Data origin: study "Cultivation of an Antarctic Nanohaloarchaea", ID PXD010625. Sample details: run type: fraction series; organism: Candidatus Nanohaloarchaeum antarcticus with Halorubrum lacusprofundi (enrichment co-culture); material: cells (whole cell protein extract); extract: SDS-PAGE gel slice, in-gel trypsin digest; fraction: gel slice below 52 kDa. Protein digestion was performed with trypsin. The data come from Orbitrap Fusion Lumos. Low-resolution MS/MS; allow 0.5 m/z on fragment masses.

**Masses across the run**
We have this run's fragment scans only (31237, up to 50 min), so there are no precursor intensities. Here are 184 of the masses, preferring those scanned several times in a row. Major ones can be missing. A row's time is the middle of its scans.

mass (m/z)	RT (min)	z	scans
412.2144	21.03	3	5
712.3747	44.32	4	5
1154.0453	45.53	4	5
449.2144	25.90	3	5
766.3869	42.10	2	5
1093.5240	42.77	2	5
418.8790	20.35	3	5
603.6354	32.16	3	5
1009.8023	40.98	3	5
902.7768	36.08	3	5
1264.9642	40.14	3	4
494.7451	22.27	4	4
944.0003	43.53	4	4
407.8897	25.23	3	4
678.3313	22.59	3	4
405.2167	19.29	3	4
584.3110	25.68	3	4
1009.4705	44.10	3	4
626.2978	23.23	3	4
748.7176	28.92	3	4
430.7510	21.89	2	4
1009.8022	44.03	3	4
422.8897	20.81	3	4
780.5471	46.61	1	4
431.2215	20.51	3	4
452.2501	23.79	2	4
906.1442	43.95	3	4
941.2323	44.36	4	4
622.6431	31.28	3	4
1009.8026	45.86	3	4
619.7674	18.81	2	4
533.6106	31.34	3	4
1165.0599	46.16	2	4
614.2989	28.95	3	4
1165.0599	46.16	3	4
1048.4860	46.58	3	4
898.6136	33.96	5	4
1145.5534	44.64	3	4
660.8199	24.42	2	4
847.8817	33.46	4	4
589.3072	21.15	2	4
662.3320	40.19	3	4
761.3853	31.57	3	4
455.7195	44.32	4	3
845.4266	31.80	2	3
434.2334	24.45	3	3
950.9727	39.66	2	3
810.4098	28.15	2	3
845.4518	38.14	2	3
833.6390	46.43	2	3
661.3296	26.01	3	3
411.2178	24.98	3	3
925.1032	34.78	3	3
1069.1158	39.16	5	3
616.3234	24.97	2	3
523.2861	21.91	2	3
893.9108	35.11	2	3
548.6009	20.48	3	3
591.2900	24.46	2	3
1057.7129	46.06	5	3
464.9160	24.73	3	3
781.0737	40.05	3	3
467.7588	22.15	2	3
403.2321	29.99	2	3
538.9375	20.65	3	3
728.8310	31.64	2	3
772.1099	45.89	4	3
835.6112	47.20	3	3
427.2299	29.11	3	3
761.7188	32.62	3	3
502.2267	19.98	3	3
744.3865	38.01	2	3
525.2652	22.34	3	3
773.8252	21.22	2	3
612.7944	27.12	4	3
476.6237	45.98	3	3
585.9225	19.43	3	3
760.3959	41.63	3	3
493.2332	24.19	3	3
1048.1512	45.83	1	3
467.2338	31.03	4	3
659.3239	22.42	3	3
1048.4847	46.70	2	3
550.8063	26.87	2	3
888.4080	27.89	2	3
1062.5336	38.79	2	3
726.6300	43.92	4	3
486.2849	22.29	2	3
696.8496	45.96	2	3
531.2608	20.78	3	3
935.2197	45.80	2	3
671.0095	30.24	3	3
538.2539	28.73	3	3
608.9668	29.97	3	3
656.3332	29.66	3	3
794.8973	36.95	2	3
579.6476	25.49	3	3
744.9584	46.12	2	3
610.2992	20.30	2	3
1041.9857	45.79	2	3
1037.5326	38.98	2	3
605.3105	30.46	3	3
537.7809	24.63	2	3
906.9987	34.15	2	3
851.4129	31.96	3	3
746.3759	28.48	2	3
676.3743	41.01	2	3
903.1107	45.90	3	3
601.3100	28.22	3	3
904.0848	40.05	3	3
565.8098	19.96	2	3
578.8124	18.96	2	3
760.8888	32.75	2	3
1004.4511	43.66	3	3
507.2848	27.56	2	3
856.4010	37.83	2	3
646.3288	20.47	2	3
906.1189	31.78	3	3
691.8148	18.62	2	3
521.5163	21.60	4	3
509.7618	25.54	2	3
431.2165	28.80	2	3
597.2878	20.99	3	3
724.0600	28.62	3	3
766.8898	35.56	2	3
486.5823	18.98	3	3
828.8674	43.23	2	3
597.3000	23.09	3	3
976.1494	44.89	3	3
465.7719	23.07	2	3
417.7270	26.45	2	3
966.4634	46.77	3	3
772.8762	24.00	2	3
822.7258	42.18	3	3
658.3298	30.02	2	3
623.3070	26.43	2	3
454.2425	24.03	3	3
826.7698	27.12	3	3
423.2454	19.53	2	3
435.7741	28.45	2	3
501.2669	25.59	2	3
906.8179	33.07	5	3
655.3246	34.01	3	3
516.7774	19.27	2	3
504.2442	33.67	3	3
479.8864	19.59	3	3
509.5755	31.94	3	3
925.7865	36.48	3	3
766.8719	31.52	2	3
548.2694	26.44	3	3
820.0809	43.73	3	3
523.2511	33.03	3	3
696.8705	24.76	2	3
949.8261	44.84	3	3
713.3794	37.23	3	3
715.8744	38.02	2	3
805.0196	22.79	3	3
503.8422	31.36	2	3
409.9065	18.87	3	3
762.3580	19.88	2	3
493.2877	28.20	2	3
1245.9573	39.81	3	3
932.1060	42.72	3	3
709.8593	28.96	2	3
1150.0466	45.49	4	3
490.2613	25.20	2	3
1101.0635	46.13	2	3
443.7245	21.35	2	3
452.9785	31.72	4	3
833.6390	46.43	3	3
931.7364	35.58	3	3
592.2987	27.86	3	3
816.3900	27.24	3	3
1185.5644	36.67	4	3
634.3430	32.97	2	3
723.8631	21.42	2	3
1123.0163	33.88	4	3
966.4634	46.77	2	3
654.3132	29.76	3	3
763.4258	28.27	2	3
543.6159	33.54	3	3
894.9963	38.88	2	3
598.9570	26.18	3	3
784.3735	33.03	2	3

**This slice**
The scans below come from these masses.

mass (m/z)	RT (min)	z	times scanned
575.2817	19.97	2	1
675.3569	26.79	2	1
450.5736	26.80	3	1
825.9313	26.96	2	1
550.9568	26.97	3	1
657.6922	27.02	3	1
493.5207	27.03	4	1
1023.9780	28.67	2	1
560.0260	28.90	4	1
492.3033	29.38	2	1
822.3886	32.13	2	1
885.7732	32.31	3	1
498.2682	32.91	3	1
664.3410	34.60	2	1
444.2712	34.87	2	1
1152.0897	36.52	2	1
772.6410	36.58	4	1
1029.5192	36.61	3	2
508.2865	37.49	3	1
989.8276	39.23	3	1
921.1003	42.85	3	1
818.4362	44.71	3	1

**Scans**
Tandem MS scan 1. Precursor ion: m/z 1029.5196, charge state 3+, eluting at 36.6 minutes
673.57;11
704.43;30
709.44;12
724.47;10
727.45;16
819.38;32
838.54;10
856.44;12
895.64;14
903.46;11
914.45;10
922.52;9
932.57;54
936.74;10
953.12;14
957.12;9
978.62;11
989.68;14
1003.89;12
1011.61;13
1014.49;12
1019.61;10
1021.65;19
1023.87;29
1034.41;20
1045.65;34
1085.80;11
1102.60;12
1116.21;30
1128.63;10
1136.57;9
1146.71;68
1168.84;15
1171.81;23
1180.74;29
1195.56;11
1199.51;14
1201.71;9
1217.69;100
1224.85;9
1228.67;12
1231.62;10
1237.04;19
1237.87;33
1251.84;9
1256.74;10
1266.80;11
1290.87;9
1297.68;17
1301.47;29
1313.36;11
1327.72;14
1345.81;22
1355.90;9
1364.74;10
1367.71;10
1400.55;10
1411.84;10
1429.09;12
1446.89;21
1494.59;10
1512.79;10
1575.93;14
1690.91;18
Assignment: EVEQKLEYYDVDETKATILDTLSVER
Estimated probability: 99%
Alternative assignments: none found
Fragment matches: 704.43 -> y6 | 819.38 -> y7 | 932.57 -> y8 | 1045.65 -> y9 | 1146.71 -> y10 | 1217.69 -> y11 | 1345.81 -> y12 | 673.57 -> y12 2+ | 1446.89 -> y13 | 1575.93 -> y14 | 1690.91 -> y15 | 953.12 -> y17 2+ | 1116.21 -> y19 2+ | 1180.74 -> y20 2+ | 1301.47 -> y22 2+ | 727.45 -> b6 | 856.44 -> b7 | 1019.61 -> b8 | 1297.68 -> b10 | 1021.65 -> b17 2+ | 1128.63 -> y10-H2O | 709.44 -> b6-H2O | 895.64 -> y16 2+ or b23 3+ | 1023.87 -> p-H2O 3+

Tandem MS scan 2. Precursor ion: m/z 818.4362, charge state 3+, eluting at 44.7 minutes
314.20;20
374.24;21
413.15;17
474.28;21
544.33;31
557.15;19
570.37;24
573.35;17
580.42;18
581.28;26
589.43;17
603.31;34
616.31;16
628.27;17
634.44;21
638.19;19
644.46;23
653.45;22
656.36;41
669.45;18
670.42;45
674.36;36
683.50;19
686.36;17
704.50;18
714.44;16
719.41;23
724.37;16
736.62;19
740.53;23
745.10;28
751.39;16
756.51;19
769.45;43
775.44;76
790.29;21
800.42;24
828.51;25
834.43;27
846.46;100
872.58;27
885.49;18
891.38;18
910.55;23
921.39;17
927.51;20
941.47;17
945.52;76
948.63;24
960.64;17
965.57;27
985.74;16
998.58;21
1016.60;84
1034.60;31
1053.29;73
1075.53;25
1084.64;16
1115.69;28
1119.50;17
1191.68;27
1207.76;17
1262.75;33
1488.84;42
Assignment: EALVDAGIPVPEFVAVATAEGLER
Estimated probability: 99%
Alternative assignments: none found
Fragment matches: 474.28 -> y4 | 603.31 -> y5 | 674.36 -> y6 | 775.44 -> y7 | 846.46 -> y8 | 945.52 -> y9 | 1016.60 -> y10 | 1115.69 -> y11 | 1262.75 -> y12 | 1488.84 -> y14 | 745.10 -> y14 2+ | 314.20 -> b3 | 413.15 -> b4 | 656.36 -> b7 | 769.45 -> b8 | 965.57 -> b10 | 1191.68 -> b12 | 719.41 -> b14 2+ | 1075.53 -> b22 2+ | 927.51 -> y9-H2O | 998.58 -> y10-H2O | 581.28 -> b6-H2O | 751.39 -> b8-H2O | 1034.60 -> a11

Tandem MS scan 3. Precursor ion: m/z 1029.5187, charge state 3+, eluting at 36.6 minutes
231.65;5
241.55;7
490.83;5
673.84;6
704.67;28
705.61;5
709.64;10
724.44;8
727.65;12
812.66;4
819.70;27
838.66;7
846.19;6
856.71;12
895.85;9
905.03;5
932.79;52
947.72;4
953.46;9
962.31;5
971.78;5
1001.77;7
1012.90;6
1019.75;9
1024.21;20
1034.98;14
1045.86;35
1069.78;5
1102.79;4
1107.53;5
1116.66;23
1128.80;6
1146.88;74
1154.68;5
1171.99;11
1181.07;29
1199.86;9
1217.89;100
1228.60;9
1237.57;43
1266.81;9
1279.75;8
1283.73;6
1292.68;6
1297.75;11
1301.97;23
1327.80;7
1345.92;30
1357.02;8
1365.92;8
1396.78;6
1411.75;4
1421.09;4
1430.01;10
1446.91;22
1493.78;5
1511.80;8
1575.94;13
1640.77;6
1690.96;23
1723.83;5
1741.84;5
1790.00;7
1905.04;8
Same precursor as scan 1 and at about the same time. Recurring here: scan 1's y11, y12, y12 2+, y13, y14, y15, y17 2+ and y20 2+.
Assignment: EVEQKLEYYDVDETKATILDTLSVER
Estimated probability: 99%
Alternative assignments: none found
Fragment matches: 704.67 -> y6 | 819.70 -> y7 | 932.79 -> y8 | 1045.86 -> y9 | 1146.88 -> y10 | 1217.89 -> y11 | 1345.92 -> y12 | 673.84 -> y12 2+ | 1446.91 -> y13 | 1575.94 -> y14 | 1690.96 -> y15 | 846.19 -> y15 2+ | 1790.00 -> y16 | 1905.04 -> y17 | 953.46 -> y17 2+ | 1034.98 -> y18 2+ | 1181.07 -> y20 2+ | 1237.57 -> y21 2+ | 1430.01 -> y24 2+ | 727.65 -> b6 | 856.71 -> b7 | 1019.75 -> b8 | 1297.75 -> b10 | 1396.78 -> b11 | 1511.80 -> b12 | 1640.77 -> b13 | 1741.84 -> b14 | 1128.80 -> y10-H2O | 1199.86 -> y11-H2O | 1171.99 -> y20-H2O 2+ | 1228.60 -> y21-H2O 2+ | 1421.09 -> y24-H2O 2+ | 709.64 -> b6-H2O | 838.66 -> b7-H2O | 1001.77 -> b8-H2O | 1279.75 -> b10-H2O | 1493.78 -> b12-H2O | 962.31 -> b16-H2O 2+ | 1012.90 -> b17-H2O 2+ | 895.85 -> y16 2+ or b23 3+ | 705.61 -> y6 M+1

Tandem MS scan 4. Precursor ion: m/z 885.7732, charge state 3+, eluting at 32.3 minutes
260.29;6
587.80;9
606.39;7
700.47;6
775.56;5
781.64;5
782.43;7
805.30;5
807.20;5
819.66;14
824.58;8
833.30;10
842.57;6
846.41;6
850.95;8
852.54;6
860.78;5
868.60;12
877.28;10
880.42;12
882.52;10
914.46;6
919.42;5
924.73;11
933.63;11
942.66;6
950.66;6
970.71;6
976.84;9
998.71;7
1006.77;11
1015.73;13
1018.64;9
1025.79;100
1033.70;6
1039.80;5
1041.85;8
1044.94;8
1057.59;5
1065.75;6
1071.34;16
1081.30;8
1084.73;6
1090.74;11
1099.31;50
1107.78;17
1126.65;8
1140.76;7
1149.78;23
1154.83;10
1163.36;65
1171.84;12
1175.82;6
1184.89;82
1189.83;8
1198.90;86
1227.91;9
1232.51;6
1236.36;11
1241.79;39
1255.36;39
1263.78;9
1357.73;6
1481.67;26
Assignment: ALEYAEEREQFDRPISDFQAIK
Estimated probability: 99%
Alternative assignments: none found
Fragment matches: 260.29 -> y2 | 606.39 -> y5 | 1018.64 -> y9 | 587.80 -> y10 2+ | 1171.84 -> y19 2+ | 781.64 -> y19 3+ | 1236.36 -> y20 2+ | 824.58 -> y20 3+ | 1481.67 -> b12 | 819.66 -> b13 2+ | 924.73 -> b15 2+ | 1025.79 -> b17 2+ | 1099.31 -> b18 2+ | 1163.36 -> b19 2+ | 1198.90 -> b20 2+ | 1255.36 -> b21 2+ | 1189.83 -> b20-H2O 2+

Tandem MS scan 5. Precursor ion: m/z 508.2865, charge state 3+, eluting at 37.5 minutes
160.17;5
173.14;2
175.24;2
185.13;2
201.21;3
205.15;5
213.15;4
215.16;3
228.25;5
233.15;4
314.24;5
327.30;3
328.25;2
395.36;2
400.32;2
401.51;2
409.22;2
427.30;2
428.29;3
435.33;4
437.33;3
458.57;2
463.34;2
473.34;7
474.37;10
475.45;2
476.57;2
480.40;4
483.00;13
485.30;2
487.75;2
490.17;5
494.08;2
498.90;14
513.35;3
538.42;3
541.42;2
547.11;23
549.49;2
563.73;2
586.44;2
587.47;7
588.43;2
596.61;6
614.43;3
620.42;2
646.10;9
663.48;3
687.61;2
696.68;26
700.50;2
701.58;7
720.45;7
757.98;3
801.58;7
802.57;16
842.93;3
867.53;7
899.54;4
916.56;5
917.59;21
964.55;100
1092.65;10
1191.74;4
Assignment: MTVVKPFGDLFLR
Estimated probability: 99%
Alternative assignments: none found
Fragment matches: 435.33 -> y3 | 663.48 -> y5 | 720.45 -> y6 | 867.53 -> y7 | 964.55 -> y8 | 483.00 -> y8 2+ | 1092.65 -> y9 | 547.11 -> y9 2+ | 1191.74 -> y10 | 596.61 -> y10 2+ | 646.10 -> y11 2+ | 696.68 -> y12 2+ | 233.15 -> b2 | 215.16 -> b2-H2O | 314.24 -> b3-H2O | 541.42 -> b5-H2O | 205.15 -> a2

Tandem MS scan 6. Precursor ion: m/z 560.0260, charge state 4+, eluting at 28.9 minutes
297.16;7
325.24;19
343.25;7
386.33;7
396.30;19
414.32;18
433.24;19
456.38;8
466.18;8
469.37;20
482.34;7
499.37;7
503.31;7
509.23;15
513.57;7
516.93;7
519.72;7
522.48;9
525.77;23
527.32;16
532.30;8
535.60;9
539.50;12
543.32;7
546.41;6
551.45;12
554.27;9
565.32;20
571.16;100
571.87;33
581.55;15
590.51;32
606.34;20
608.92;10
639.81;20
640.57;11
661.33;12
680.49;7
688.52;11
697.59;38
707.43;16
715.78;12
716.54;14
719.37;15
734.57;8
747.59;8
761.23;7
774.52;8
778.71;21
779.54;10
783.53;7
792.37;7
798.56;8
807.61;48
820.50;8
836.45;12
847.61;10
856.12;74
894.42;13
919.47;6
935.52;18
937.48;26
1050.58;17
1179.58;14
Assignment: EAAAALPGYDVELTETHHNAK
Estimated probability: 99%
Alternative assignments: none found
Fragment matches: 469.37 -> y4 | 606.34 -> y5 | 707.43 -> y6 | 836.45 -> y7 | 937.48 -> y8 | 1050.58 -> y9 | 525.77 -> y9 2+ | 1179.58 -> y10 | 590.51 -> y10 2+ | 639.81 -> y11 2+ | 697.59 -> y12 2+ | 519.72 -> y13 3+ | 807.61 -> y14 2+ | 856.12 -> y15 2+ | 571.16 -> y15 3+ | 608.92 -> y16 3+ | 343.25 -> b4 | 414.32 -> b5 | 527.32 -> b6 | 919.47 -> y8-H2O | 688.52 -> y12-H2O 2+ | 798.56 -> y14-H2O 2+ | 325.24 -> b4-H2O | 396.30 -> b5-H2O | 509.23 -> b6-H2O | 386.33 -> a5 | 499.37 -> a6

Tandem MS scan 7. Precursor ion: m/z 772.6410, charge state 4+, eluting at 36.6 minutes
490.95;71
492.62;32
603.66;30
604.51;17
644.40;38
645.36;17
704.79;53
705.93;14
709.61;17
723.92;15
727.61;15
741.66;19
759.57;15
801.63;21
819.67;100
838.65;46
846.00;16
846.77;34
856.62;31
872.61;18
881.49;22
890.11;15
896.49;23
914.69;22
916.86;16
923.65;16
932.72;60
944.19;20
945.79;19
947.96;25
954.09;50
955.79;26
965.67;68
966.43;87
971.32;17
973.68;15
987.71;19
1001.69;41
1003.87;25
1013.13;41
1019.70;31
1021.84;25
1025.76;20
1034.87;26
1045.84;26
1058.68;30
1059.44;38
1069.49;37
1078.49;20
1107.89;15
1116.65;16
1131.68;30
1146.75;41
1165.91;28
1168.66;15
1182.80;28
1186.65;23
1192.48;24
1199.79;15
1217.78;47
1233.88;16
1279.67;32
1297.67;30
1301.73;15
Assignment: EVEQKLEYYDVDETKATILDTLSVER with an M+1 precursor
Estimated probability: 99%
Alternative assignments: none found
Fragment matches: 603.66 -> y5 | 704.79 -> y6 | 819.67 -> y7 | 932.72 -> y8 | 1045.84 -> y9 | 1146.75 -> y10 | 1217.78 -> y11 | 846.00 -> y15 2+ | 1034.87 -> y18 2+ | 727.61 -> b6 | 856.62 -> b7 | 1019.70 -> b8 | 1182.80 -> b9 | 1297.67 -> b10 | 971.32 -> b16 2+ | 1021.84 -> b17 2+ | 1078.49 -> b18 2+ | 1192.48 -> b20 2+ | 801.63 -> y7-H2O | 914.69 -> y8-H2O | 1199.79 -> y11-H2O | 709.61 -> b6-H2O | 838.65 -> b7-H2O | 1001.69 -> b8-H2O | 1233.88 -> b21-H2O 2+ | 705.93 -> y6 M+1

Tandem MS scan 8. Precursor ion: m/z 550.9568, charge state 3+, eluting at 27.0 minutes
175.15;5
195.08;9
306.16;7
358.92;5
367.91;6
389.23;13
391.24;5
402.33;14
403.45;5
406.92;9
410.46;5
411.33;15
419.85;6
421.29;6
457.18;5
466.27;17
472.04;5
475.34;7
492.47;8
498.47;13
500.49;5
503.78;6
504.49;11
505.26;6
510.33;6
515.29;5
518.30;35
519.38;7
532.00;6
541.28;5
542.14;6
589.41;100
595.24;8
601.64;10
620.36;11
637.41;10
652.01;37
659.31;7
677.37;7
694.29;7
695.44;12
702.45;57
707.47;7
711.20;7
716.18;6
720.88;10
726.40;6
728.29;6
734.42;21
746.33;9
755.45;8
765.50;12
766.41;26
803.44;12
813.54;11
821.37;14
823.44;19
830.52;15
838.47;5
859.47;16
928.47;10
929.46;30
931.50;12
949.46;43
Assignment: GHPVGATGGSQIAELTR
Estimated probability: 99%
Alternative assignments: none found
Fragment matches: 175.15 -> y1 | 389.23 -> y3 | 518.30 -> y4 | 589.41 -> y5 | 702.45 -> y6 | 830.52 -> y7 | 195.08 -> b2 | 391.24 -> b4 | 620.36 -> b7 | 677.37 -> b8 | 734.42 -> b9 | 367.91 -> b9 2+ | 821.37 -> b10 | 411.33 -> b10 2+ | 949.46 -> b11 | 475.34 -> b11 2+ | 813.54 -> y7-NH3 | 659.31 -> b8-H2O | 803.44 -> b10-H2O | 402.33 -> b10-H2O 2+ | 931.50 -> b11-H2O | 466.27 -> b11-H2O 2+

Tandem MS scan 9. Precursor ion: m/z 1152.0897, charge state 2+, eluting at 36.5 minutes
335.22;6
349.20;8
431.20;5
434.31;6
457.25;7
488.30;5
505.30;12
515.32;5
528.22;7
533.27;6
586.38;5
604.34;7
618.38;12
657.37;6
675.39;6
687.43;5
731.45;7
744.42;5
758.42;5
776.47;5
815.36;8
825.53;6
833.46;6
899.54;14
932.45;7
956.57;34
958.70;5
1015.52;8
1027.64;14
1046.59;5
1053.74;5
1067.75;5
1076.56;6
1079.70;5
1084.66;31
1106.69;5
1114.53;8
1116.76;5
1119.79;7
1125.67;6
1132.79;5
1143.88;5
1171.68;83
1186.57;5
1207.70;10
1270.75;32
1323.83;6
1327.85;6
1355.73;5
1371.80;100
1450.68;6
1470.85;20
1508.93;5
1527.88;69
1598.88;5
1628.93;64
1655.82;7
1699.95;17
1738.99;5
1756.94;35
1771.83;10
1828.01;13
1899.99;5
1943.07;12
Assignment: AAAFDAGATGVTVSGAGPAILAVC[+57.0215]R
Estimated probability: 99%
Alternative assignments: none found
Fragment matches: 335.22 -> y2 | 434.31 -> y3 | 505.30 -> y4 | 618.38 -> y5 | 731.45 -> y6 | 899.54 -> y8 | 956.57 -> y9 | 1027.64 -> y10 | 1084.66 -> y11 | 1171.68 -> y12 | 1270.75 -> y13 | 1371.80 -> y14 | 1470.85 -> y15 | 1527.88 -> y16 | 1628.93 -> y17 | 1699.95 -> y18 | 1756.94 -> y19 | 1828.01 -> y20 | 1943.07 -> y21 | 1116.76 -> y24 2+ | 604.34 -> b7 | 675.39 -> b8 | 776.47 -> b9 | 833.46 -> b10 | 932.45 -> b11 | 488.30 -> y4-NH3 | 1067.75 -> y11-NH3 | 1738.99 -> y19-H2O | 657.37 -> b8-H2O | 758.42 -> b9-H2O | 815.36 -> b10-H2O | 1015.52 -> b12-H2O | 1114.53 -> b13-H2O

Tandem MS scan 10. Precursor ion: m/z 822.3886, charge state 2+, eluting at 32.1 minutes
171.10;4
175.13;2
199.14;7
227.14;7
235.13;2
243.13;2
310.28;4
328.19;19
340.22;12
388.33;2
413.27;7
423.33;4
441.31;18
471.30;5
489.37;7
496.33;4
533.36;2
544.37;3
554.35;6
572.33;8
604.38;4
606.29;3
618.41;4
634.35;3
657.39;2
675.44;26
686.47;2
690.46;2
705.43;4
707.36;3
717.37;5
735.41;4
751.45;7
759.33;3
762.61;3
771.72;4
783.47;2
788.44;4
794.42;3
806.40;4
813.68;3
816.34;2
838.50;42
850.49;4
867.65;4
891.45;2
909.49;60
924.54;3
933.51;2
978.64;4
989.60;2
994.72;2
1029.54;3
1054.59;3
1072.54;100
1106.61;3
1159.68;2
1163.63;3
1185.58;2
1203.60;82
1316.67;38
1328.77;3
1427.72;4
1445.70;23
Assignment: TPELMYAYGETAAAR
Estimated probability: 99%
Alternative assignments: none found
Fragment matches: 175.13 -> y1 | 388.33 -> y4 | 489.37 -> y5 | 618.41 -> y6 | 675.44 -> y7 | 838.50 -> y8 | 909.49 -> y9 | 1072.54 -> y10 | 1203.60 -> y11 | 1316.67 -> y12 | 1445.70 -> y13 | 199.14 -> b2 | 328.19 -> b3 | 441.31 -> b4 | 572.33 -> b5 | 735.41 -> b6 | 806.40 -> b7 | 471.30 -> y5-H2O | 657.39 -> y7-H2O | 891.45 -> y9-H2O | 1054.59 -> y10-H2O | 1185.58 -> y11-H2O | 1427.72 -> y13-H2O | 310.28 -> b3-H2O | 423.33 -> b4-H2O | 554.35 -> b5-H2O | 717.37 -> b6-H2O | 788.44 -> b7-H2O | 171.10 -> a2 | 413.27 -> a4 | 544.37 -> a5 | 707.36 -> a6

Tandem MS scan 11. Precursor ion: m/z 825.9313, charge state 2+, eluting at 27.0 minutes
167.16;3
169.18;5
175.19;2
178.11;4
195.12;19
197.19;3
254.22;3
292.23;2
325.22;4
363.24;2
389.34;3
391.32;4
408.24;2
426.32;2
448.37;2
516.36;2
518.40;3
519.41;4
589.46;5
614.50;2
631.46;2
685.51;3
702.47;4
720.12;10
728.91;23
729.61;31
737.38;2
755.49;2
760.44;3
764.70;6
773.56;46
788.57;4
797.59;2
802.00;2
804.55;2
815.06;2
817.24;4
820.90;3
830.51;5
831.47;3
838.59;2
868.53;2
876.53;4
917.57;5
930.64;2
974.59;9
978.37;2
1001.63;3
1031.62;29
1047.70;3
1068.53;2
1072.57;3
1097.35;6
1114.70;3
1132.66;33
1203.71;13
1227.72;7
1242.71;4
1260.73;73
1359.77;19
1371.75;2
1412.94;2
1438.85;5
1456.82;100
Same neutral mass as scan 8, at another charge and at about the same time. Shared peaks include that scan's b2, b4, y1, y3, y4, y5, y6 and y7.
Assignment: GHPVGATGGSQIAELTR
Estimated probability: 99%
Alternative assignments: none found
Fragment matches: 175.19 -> y1 | 389.34 -> y3 | 518.40 -> y4 | 589.46 -> y5 | 702.47 -> y6 | 830.51 -> y7 | 917.57 -> y8 | 974.59 -> y9 | 1031.62 -> y10 | 516.36 -> y10 2+ | 1132.66 -> y11 | 1203.71 -> y12 | 1260.73 -> y13 | 1359.77 -> y14 | 1456.82 -> y15 | 728.91 -> y15 2+ | 195.12 -> b2 | 292.23 -> b3 | 391.32 -> b4 | 448.37 -> b5 | 519.41 -> b6 | 685.51 -> y6-NH3 | 1114.70 -> y11-H2O | 1242.71 -> y13-H2O | 1438.85 -> y15-H2O | 720.12 -> y15-H2O 2+ | 178.11 -> b2-NH3 | 167.16 -> a2 | 363.24 -> a4 | 831.47 -> y7 M+1

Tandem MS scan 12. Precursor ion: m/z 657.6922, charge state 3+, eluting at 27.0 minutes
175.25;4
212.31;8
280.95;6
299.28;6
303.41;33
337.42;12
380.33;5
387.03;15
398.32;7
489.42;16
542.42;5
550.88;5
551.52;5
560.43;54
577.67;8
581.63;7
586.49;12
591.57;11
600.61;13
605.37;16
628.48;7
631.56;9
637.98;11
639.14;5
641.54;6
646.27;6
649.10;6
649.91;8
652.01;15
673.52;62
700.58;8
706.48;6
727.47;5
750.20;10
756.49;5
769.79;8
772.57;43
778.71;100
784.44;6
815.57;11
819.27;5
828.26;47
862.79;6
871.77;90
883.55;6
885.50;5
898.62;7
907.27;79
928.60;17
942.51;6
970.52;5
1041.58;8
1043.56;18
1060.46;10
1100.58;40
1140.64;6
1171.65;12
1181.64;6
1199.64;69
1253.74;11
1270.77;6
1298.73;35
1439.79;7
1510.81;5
Assignment: GTASVGVRAEDGVVLAADKR
Estimated probability: 99%
Alternative assignments: none found
Fragment matches: 175.25 -> y1 | 303.41 -> y2 | 489.42 -> y4 | 560.43 -> y5 | 280.95 -> y5 2+ | 673.52 -> y6 | 337.42 -> y6 2+ | 772.57 -> y7 | 387.03 -> y7 2+ | 750.20 -> y14 2+ | 778.71 -> y15 2+ | 828.26 -> y16 2+ | 907.27 -> y18 2+ | 605.37 -> y18 3+ | 1100.58 -> b12 | 550.88 -> b12 2+ | 1199.64 -> b13 | 600.61 -> b13 2+ | 1298.73 -> b14 | 649.91 -> b14 2+ | 706.48 -> b15 2+ | 769.79 -> y15-H2O 2+ | 212.31 -> b3-H2O | 299.28 -> b4-H2O | 398.32 -> b5-H2O | 1181.64 -> b13-H2O | 591.57 -> b13-H2O 2+ | 871.77 -> y17 2+ or y8 | 928.60 -> b10 or y9 | 1043.56 -> b11 or y10 | 652.01 -> p-H2O 3+

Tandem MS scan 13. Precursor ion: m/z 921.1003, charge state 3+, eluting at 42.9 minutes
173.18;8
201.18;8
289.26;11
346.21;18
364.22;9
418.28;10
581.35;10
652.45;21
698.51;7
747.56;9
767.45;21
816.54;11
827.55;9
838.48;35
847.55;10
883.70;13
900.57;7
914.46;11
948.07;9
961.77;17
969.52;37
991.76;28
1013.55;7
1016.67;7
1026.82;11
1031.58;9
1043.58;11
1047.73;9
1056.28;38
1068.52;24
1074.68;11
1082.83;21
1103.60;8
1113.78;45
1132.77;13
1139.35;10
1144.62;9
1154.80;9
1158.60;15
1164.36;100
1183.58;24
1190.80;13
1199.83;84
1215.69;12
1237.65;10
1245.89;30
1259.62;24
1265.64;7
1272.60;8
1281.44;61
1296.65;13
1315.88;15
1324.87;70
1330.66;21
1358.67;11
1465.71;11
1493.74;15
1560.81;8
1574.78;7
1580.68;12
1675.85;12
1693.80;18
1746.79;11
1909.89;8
Assignment: ISYATDESELREALDVMADAYEAAK
Estimated probability: 99%
Alternative assignments: none found
Fragment matches: 289.26 -> y3 | 418.28 -> y4 | 581.35 -> y5 | 652.45 -> y6 | 767.45 -> y7 | 838.48 -> y8 | 969.52 -> y9 | 1068.52 -> y10 | 1183.58 -> y11 | 1296.65 -> y12 | 948.07 -> y17 2+ | 991.76 -> y18 2+ | 1056.28 -> y19 2+ | 1113.78 -> y20 2+ | 1164.36 -> y21 2+ | 1199.83 -> y22 2+ | 1281.44 -> y23 2+ | 1324.87 -> y24 2+ | 201.18 -> b2 | 364.22 -> b3 | 1265.64 -> b11 | 1465.71 -> b13 | 1693.80 -> b15 | 847.55 -> b15 2+ | 1190.80 -> y22-H2O 2+ | 1315.88 -> y24-H2O 2+ | 346.21 -> b3-H2O | 1560.81 -> b14-H2O | 1675.85 -> b15-H2O | 173.18 -> a2 | 883.70 -> y16 2+ or y24 3+

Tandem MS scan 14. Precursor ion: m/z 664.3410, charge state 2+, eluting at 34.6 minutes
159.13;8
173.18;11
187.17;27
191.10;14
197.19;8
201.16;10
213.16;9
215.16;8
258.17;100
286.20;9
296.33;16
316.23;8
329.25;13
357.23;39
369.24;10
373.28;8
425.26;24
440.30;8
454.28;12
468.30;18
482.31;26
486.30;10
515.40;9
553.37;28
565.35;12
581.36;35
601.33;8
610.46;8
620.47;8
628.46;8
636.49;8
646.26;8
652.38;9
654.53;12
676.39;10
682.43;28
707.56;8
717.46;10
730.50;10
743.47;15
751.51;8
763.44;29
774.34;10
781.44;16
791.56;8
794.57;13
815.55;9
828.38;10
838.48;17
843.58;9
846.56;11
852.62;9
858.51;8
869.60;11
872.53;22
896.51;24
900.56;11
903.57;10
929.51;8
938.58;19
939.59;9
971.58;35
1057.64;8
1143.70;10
Assignment: DAAVPVVEGVTVDG
Estimated probability: 99%
Alternative assignments: none found
Fragment matches: 191.10 -> y2 | 676.39 -> y7 | 971.58 -> y10 | 187.17 -> b2 | 258.17 -> b3 | 357.23 -> b4 | 454.28 -> b5 | 553.37 -> b6 | 652.38 -> b7 | 781.44 -> b8 | 838.48 -> b9 | 373.28 -> y4-H2O | 763.44 -> b8-H2O | 159.13 -> a2 | 329.25 -> a4

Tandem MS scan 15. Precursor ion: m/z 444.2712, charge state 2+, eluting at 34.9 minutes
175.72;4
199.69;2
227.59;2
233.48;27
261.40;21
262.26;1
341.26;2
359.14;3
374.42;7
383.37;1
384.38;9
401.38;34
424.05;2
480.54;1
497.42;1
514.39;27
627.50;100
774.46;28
Assignment: LFLIPER
Estimated probability: 90%
Alternative assignments: none found
Fragment matches: 401.38 -> y3 | 514.39 -> y4 | 627.50 -> y5 | 774.46 -> y6 | 261.40 -> b2 | 374.42 -> b3 | 384.38 -> y3-NH3 | 233.48 -> a2

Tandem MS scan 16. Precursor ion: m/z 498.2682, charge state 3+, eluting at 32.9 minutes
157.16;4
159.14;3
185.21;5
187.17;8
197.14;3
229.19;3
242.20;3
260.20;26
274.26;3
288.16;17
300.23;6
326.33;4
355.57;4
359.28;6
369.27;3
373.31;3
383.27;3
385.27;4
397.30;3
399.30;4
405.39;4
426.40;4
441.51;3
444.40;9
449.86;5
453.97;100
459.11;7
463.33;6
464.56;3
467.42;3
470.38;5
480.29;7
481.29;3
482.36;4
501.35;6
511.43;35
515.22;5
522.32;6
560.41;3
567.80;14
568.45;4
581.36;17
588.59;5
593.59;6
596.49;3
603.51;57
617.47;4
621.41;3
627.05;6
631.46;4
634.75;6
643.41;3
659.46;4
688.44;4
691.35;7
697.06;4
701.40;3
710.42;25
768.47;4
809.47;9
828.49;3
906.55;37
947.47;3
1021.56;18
Assignment: TWALDPVEHAVVR
Estimated probability: 99%
Alternative assignments: none found
Fragment matches: 274.26 -> y2 | 373.31 -> y3 | 187.17 -> y3 2+ | 444.40 -> y4 | 581.36 -> y5 | 710.42 -> y6 | 809.47 -> y7 | 405.39 -> y7 2+ | 906.55 -> y8 | 453.97 -> y8 2+ | 1021.56 -> y9 | 511.43 -> y9 2+ | 567.80 -> y10 2+ | 603.51 -> y11 2+ | 288.16 -> b2 | 359.28 -> b3 | 157.16 -> y1-H2O | 260.20 -> a2 | 159.14 -> immonium W

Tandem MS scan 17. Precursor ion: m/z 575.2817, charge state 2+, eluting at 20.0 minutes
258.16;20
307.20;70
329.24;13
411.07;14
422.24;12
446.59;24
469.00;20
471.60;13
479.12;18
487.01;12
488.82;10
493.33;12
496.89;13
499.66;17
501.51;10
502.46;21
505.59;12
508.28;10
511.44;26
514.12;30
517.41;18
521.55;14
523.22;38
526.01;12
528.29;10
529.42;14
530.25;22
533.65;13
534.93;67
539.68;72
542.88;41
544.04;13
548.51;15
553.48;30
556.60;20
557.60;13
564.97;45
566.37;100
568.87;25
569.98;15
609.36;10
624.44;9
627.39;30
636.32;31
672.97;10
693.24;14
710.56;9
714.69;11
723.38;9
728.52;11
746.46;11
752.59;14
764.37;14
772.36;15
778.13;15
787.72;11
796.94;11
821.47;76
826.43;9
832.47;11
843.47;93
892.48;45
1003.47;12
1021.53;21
Assignment: AGEAGKITDC[+57.0215]K
Estimated probability: 99%
Alternative assignments: none found
Fragment matches: 307.20 -> y2 | 422.24 -> y3 | 523.22 -> y4 | 636.32 -> y5 | 764.37 -> y6 | 821.47 -> y7 | 892.48 -> y8 | 1021.53 -> y9 | 511.44 -> y9 2+ | 539.68 -> y10 2+ | 258.16 -> b3 | 329.24 -> b4 | 627.39 -> b7 | 728.52 -> b8 | 843.47 -> b9 | 1003.47 -> b10 | 746.46 -> y6-H2O | 609.36 -> b7-H2O | 826.43 -> b9-NH3 | 566.37 -> p-H2O 2+

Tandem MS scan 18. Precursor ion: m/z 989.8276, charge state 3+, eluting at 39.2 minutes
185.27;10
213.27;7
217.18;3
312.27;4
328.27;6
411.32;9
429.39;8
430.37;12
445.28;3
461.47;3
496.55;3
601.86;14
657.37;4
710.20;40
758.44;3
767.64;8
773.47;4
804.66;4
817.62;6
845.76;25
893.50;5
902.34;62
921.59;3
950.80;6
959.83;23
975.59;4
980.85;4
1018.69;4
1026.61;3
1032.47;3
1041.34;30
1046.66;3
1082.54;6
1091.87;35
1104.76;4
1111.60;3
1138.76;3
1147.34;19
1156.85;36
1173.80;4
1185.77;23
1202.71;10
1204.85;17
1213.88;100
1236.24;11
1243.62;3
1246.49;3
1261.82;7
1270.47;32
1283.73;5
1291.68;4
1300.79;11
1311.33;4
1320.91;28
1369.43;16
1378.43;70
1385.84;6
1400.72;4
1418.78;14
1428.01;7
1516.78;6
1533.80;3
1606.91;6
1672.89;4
Assignment: LVDTIDETYDLGVDSEPLASFAADVRR
Estimated probability: 99%
Alternative assignments: none found
Fragment matches: 430.37 -> y3 | 921.59 -> y8 | 461.47 -> y8 2+ | 1202.71 -> y11 | 1418.78 -> y13 | 710.20 -> y13 2+ | 1533.80 -> y14 | 767.64 -> y14 2+ | 845.76 -> y16 2+ | 902.34 -> y17 2+ | 959.83 -> y18 2+ | 1041.34 -> y19 2+ | 1091.87 -> y20 2+ | 1213.88 -> y22 2+ | 1270.47 -> y23 2+ | 1320.91 -> y24 2+ | 1378.43 -> y25 2+ | 1428.01 -> y26 2+ | 213.27 -> b2 | 328.27 -> b3 | 429.39 -> b4 | 657.37 -> b6 | 975.59 -> y9-NH3 | 1185.77 -> y11-NH3 | 1516.78 -> y14-NH3 | 1672.89 -> y16-NH3 | 1147.34 -> y21-H2O 2+ | 1204.85 -> y22-H2O 2+ | 1369.43 -> y25-H2O 2+ | 411.32 -> b4-H2O | 185.27 -> a2 | 601.86 -> y17 3+ or y11 2+

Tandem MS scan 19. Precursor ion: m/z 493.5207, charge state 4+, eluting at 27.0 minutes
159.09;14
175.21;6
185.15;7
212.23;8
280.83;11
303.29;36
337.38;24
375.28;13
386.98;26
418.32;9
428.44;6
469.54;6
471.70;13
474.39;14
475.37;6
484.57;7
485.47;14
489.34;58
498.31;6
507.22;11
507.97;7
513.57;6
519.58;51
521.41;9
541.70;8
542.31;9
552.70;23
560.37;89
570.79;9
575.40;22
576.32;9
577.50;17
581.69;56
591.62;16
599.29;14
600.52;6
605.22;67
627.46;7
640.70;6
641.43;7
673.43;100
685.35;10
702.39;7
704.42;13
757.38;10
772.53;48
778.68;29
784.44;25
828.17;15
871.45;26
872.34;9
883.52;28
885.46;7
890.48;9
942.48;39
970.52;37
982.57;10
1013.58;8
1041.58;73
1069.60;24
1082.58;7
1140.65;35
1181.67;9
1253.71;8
The same neutral mass as scan 12, in a different charge state and at about the same time. Recurring here: scan 12's y5 2+, y6, y6 2+, y7, y7 2+, y15 2+, y16 2+ and y18 3+.
Assignment: GTASVGVRAEDGVVLAADKR
Estimated probability: 99%
Alternative assignments: none found
Fragment matches: 175.21 -> y1 | 303.29 -> y2 | 418.32 -> y3 | 489.34 -> y4 | 560.37 -> y5 | 280.83 -> y5 2+ | 673.43 -> y6 | 337.38 -> y6 2+ | 772.53 -> y7 | 386.98 -> y7 2+ | 778.68 -> y15 2+ | 519.58 -> y15 3+ | 828.17 -> y16 2+ | 552.70 -> y16 3+ | 581.69 -> y17 3+ | 605.22 -> y18 3+ | 159.09 -> b2 | 212.23 -> b3-H2O | 1082.58 -> b12-H2O | 1181.67 -> b13-H2O | 871.45 -> y17 2+ or y8

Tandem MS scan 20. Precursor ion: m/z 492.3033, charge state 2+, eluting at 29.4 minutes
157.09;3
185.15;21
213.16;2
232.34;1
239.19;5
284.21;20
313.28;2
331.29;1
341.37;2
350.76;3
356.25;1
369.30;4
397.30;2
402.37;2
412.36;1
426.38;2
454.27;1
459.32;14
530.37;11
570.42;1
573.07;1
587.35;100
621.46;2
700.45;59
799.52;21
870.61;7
Assignment: LAVIGAGAVGR
Estimated probability: 99%
Alternative assignments: none found
Fragment matches: 331.29 -> y3 | 402.37 -> y4 | 459.32 -> y5 | 530.37 -> y6 | 587.35 -> y7 | 700.45 -> y8 | 350.76 -> y8 2+ | 799.52 -> y9 | 870.61 -> y10 | 185.15 -> b2 | 284.21 -> b3 | 397.30 -> b4 | 313.28 -> y3-H2O | 369.30 -> a4

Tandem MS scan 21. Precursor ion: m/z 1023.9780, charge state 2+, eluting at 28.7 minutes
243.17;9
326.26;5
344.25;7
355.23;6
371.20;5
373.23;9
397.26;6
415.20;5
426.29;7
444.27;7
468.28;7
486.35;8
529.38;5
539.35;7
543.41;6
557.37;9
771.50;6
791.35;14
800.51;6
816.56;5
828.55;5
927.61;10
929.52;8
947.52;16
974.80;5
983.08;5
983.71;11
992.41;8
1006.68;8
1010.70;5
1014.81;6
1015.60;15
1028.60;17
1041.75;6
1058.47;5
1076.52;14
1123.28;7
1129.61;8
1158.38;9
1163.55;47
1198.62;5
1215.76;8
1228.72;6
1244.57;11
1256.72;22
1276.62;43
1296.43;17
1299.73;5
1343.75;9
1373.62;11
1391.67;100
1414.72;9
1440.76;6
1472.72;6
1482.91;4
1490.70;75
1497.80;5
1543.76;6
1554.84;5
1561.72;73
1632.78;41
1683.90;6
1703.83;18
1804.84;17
Assignment: IETAAAVDLSERPSGGETDE
Estimated probability: 99%
Alternative assignments: none found
Fragment matches: 791.35 -> y8 | 947.52 -> y9 | 1076.52 -> y10 | 1163.55 -> y11 | 1276.62 -> y12 | 1391.67 -> y13 | 1490.70 -> y14 | 1561.72 -> y15 | 1632.78 -> y16 | 1703.83 -> y17 | 1804.84 -> y18 | 243.17 -> b2 | 344.25 -> b3 | 415.20 -> b4 | 486.35 -> b5 | 557.37 -> b6 | 771.50 -> b8 | 1256.72 -> b12 | 1440.76 -> b14 | 1497.80 -> b15 | 1554.84 -> b16 | 1683.90 -> b17 | 929.52 -> y9-H2O | 1058.47 -> y10-H2O | 1373.62 -> y13-H2O | 1472.72 -> y14-H2O | 1543.76 -> y15-H2O | 326.26 -> b3-H2O | 397.26 -> b4-H2O | 468.28 -> b5-H2O | 539.35 -> b6-H2O | 529.38 -> a6 | 1228.72 -> a12

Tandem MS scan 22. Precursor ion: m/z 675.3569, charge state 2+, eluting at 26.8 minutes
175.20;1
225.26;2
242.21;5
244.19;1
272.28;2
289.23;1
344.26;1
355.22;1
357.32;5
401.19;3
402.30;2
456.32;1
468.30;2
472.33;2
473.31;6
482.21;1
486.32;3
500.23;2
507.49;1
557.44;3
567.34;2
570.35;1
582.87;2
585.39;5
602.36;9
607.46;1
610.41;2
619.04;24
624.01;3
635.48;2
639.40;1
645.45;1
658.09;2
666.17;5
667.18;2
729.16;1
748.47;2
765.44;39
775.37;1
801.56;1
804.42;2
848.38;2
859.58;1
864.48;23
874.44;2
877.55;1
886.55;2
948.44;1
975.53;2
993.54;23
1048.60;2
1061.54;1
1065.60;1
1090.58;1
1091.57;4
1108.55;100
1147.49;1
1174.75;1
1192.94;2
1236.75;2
Assignment: LKDEVYEAINR
Estimated probability: 99%
Alternative assignments: none found
Fragment matches: 175.20 -> y1 | 289.23 -> y2 | 473.31 -> y4 | 602.36 -> y5 | 765.44 -> y6 | 864.48 -> y7 | 993.54 -> y8 | 1108.55 -> y9 | 1236.75 -> y10 | 619.04 -> y10 2+ | 242.21 -> b2 | 357.32 -> b3 | 486.32 -> b4 | 585.39 -> b5 | 748.47 -> b6 | 272.28 -> y2-NH3 | 1091.57 -> y9-NH3 | 468.30 -> b4-H2O | 557.44 -> a5

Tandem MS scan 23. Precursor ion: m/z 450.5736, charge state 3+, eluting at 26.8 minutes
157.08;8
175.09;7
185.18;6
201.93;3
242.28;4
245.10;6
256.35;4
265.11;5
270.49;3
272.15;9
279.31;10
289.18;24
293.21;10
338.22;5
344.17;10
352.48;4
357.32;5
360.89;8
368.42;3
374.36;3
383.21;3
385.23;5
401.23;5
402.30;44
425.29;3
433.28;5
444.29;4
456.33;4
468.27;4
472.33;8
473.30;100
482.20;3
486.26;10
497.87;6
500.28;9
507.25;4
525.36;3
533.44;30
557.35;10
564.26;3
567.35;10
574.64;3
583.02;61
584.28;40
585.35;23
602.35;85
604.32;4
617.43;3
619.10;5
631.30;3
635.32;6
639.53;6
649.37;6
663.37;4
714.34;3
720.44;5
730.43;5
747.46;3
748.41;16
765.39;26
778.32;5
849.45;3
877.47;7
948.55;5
The same neutral mass as scan 22, at another charge and at about the same time. Recurring here: scan 22's b3, b4, b6, y1, y2, y4, y5 and y6.
Assignment: LKDEVYEAINR
Estimated probability: 99%
Alternative assignments: none found
Fragment matches: 175.09 -> y1 | 289.18 -> y2 | 402.30 -> y3 | 473.30 -> y4 | 602.35 -> y5 | 765.39 -> y6 | 383.21 -> y6 2+ | 242.28 -> b2 | 357.32 -> b3 | 486.26 -> b4 | 748.41 -> b6 | 877.47 -> b7 | 948.55 -> b8 | 157.08 -> y1-H2O | 272.15 -> y2-NH3 | 385.23 -> y3-NH3 | 468.27 -> b4-H2O | 567.35 -> b5-H2O | 730.43 -> b6-H2O | 557.35 -> a5

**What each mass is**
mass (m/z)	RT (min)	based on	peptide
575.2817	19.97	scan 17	AGEAGKITDC[+57.0215]K
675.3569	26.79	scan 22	LKDEVYEAINR
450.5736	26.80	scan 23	LKDEVYEAINR
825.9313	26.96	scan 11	GHPVGATGGSQIAELTR
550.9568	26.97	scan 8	GHPVGATGGSQIAELTR
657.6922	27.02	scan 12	GTASVGVRAEDGVVLAADKR
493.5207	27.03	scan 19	GTASVGVRAEDGVVLAADKR
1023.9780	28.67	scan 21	IETAAAVDLSERPSGGETDE
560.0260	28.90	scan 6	EAAAALPGYDVELTETHHNAK
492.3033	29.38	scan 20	LAVIGAGAVGR
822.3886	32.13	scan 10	TPELMYAYGETAAAR
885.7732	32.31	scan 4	ALEYAEEREQFDRPISDFQAIK
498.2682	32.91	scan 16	TWALDPVEHAVVR
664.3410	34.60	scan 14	DAAVPVVEGVTVDG
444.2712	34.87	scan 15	LFLIPER
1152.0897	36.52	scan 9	AAAFDAGATGVTVSGAGPAILAVC[+57.0215]R
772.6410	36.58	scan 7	EVEQKLEYYDVDETKATILDTLSVER with an M+1 precursor
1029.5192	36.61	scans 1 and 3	EVEQKLEYYDVDETKATILDTLSVER
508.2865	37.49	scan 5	MTVVKPFGDLFLR
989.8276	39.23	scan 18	LVDTIDETYDLGVDSEPLASFAADVRR
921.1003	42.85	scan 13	ISYATDESELREALDVMADAYEAAK
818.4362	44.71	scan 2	EALVDAGIPVPEFVAVATAEGLER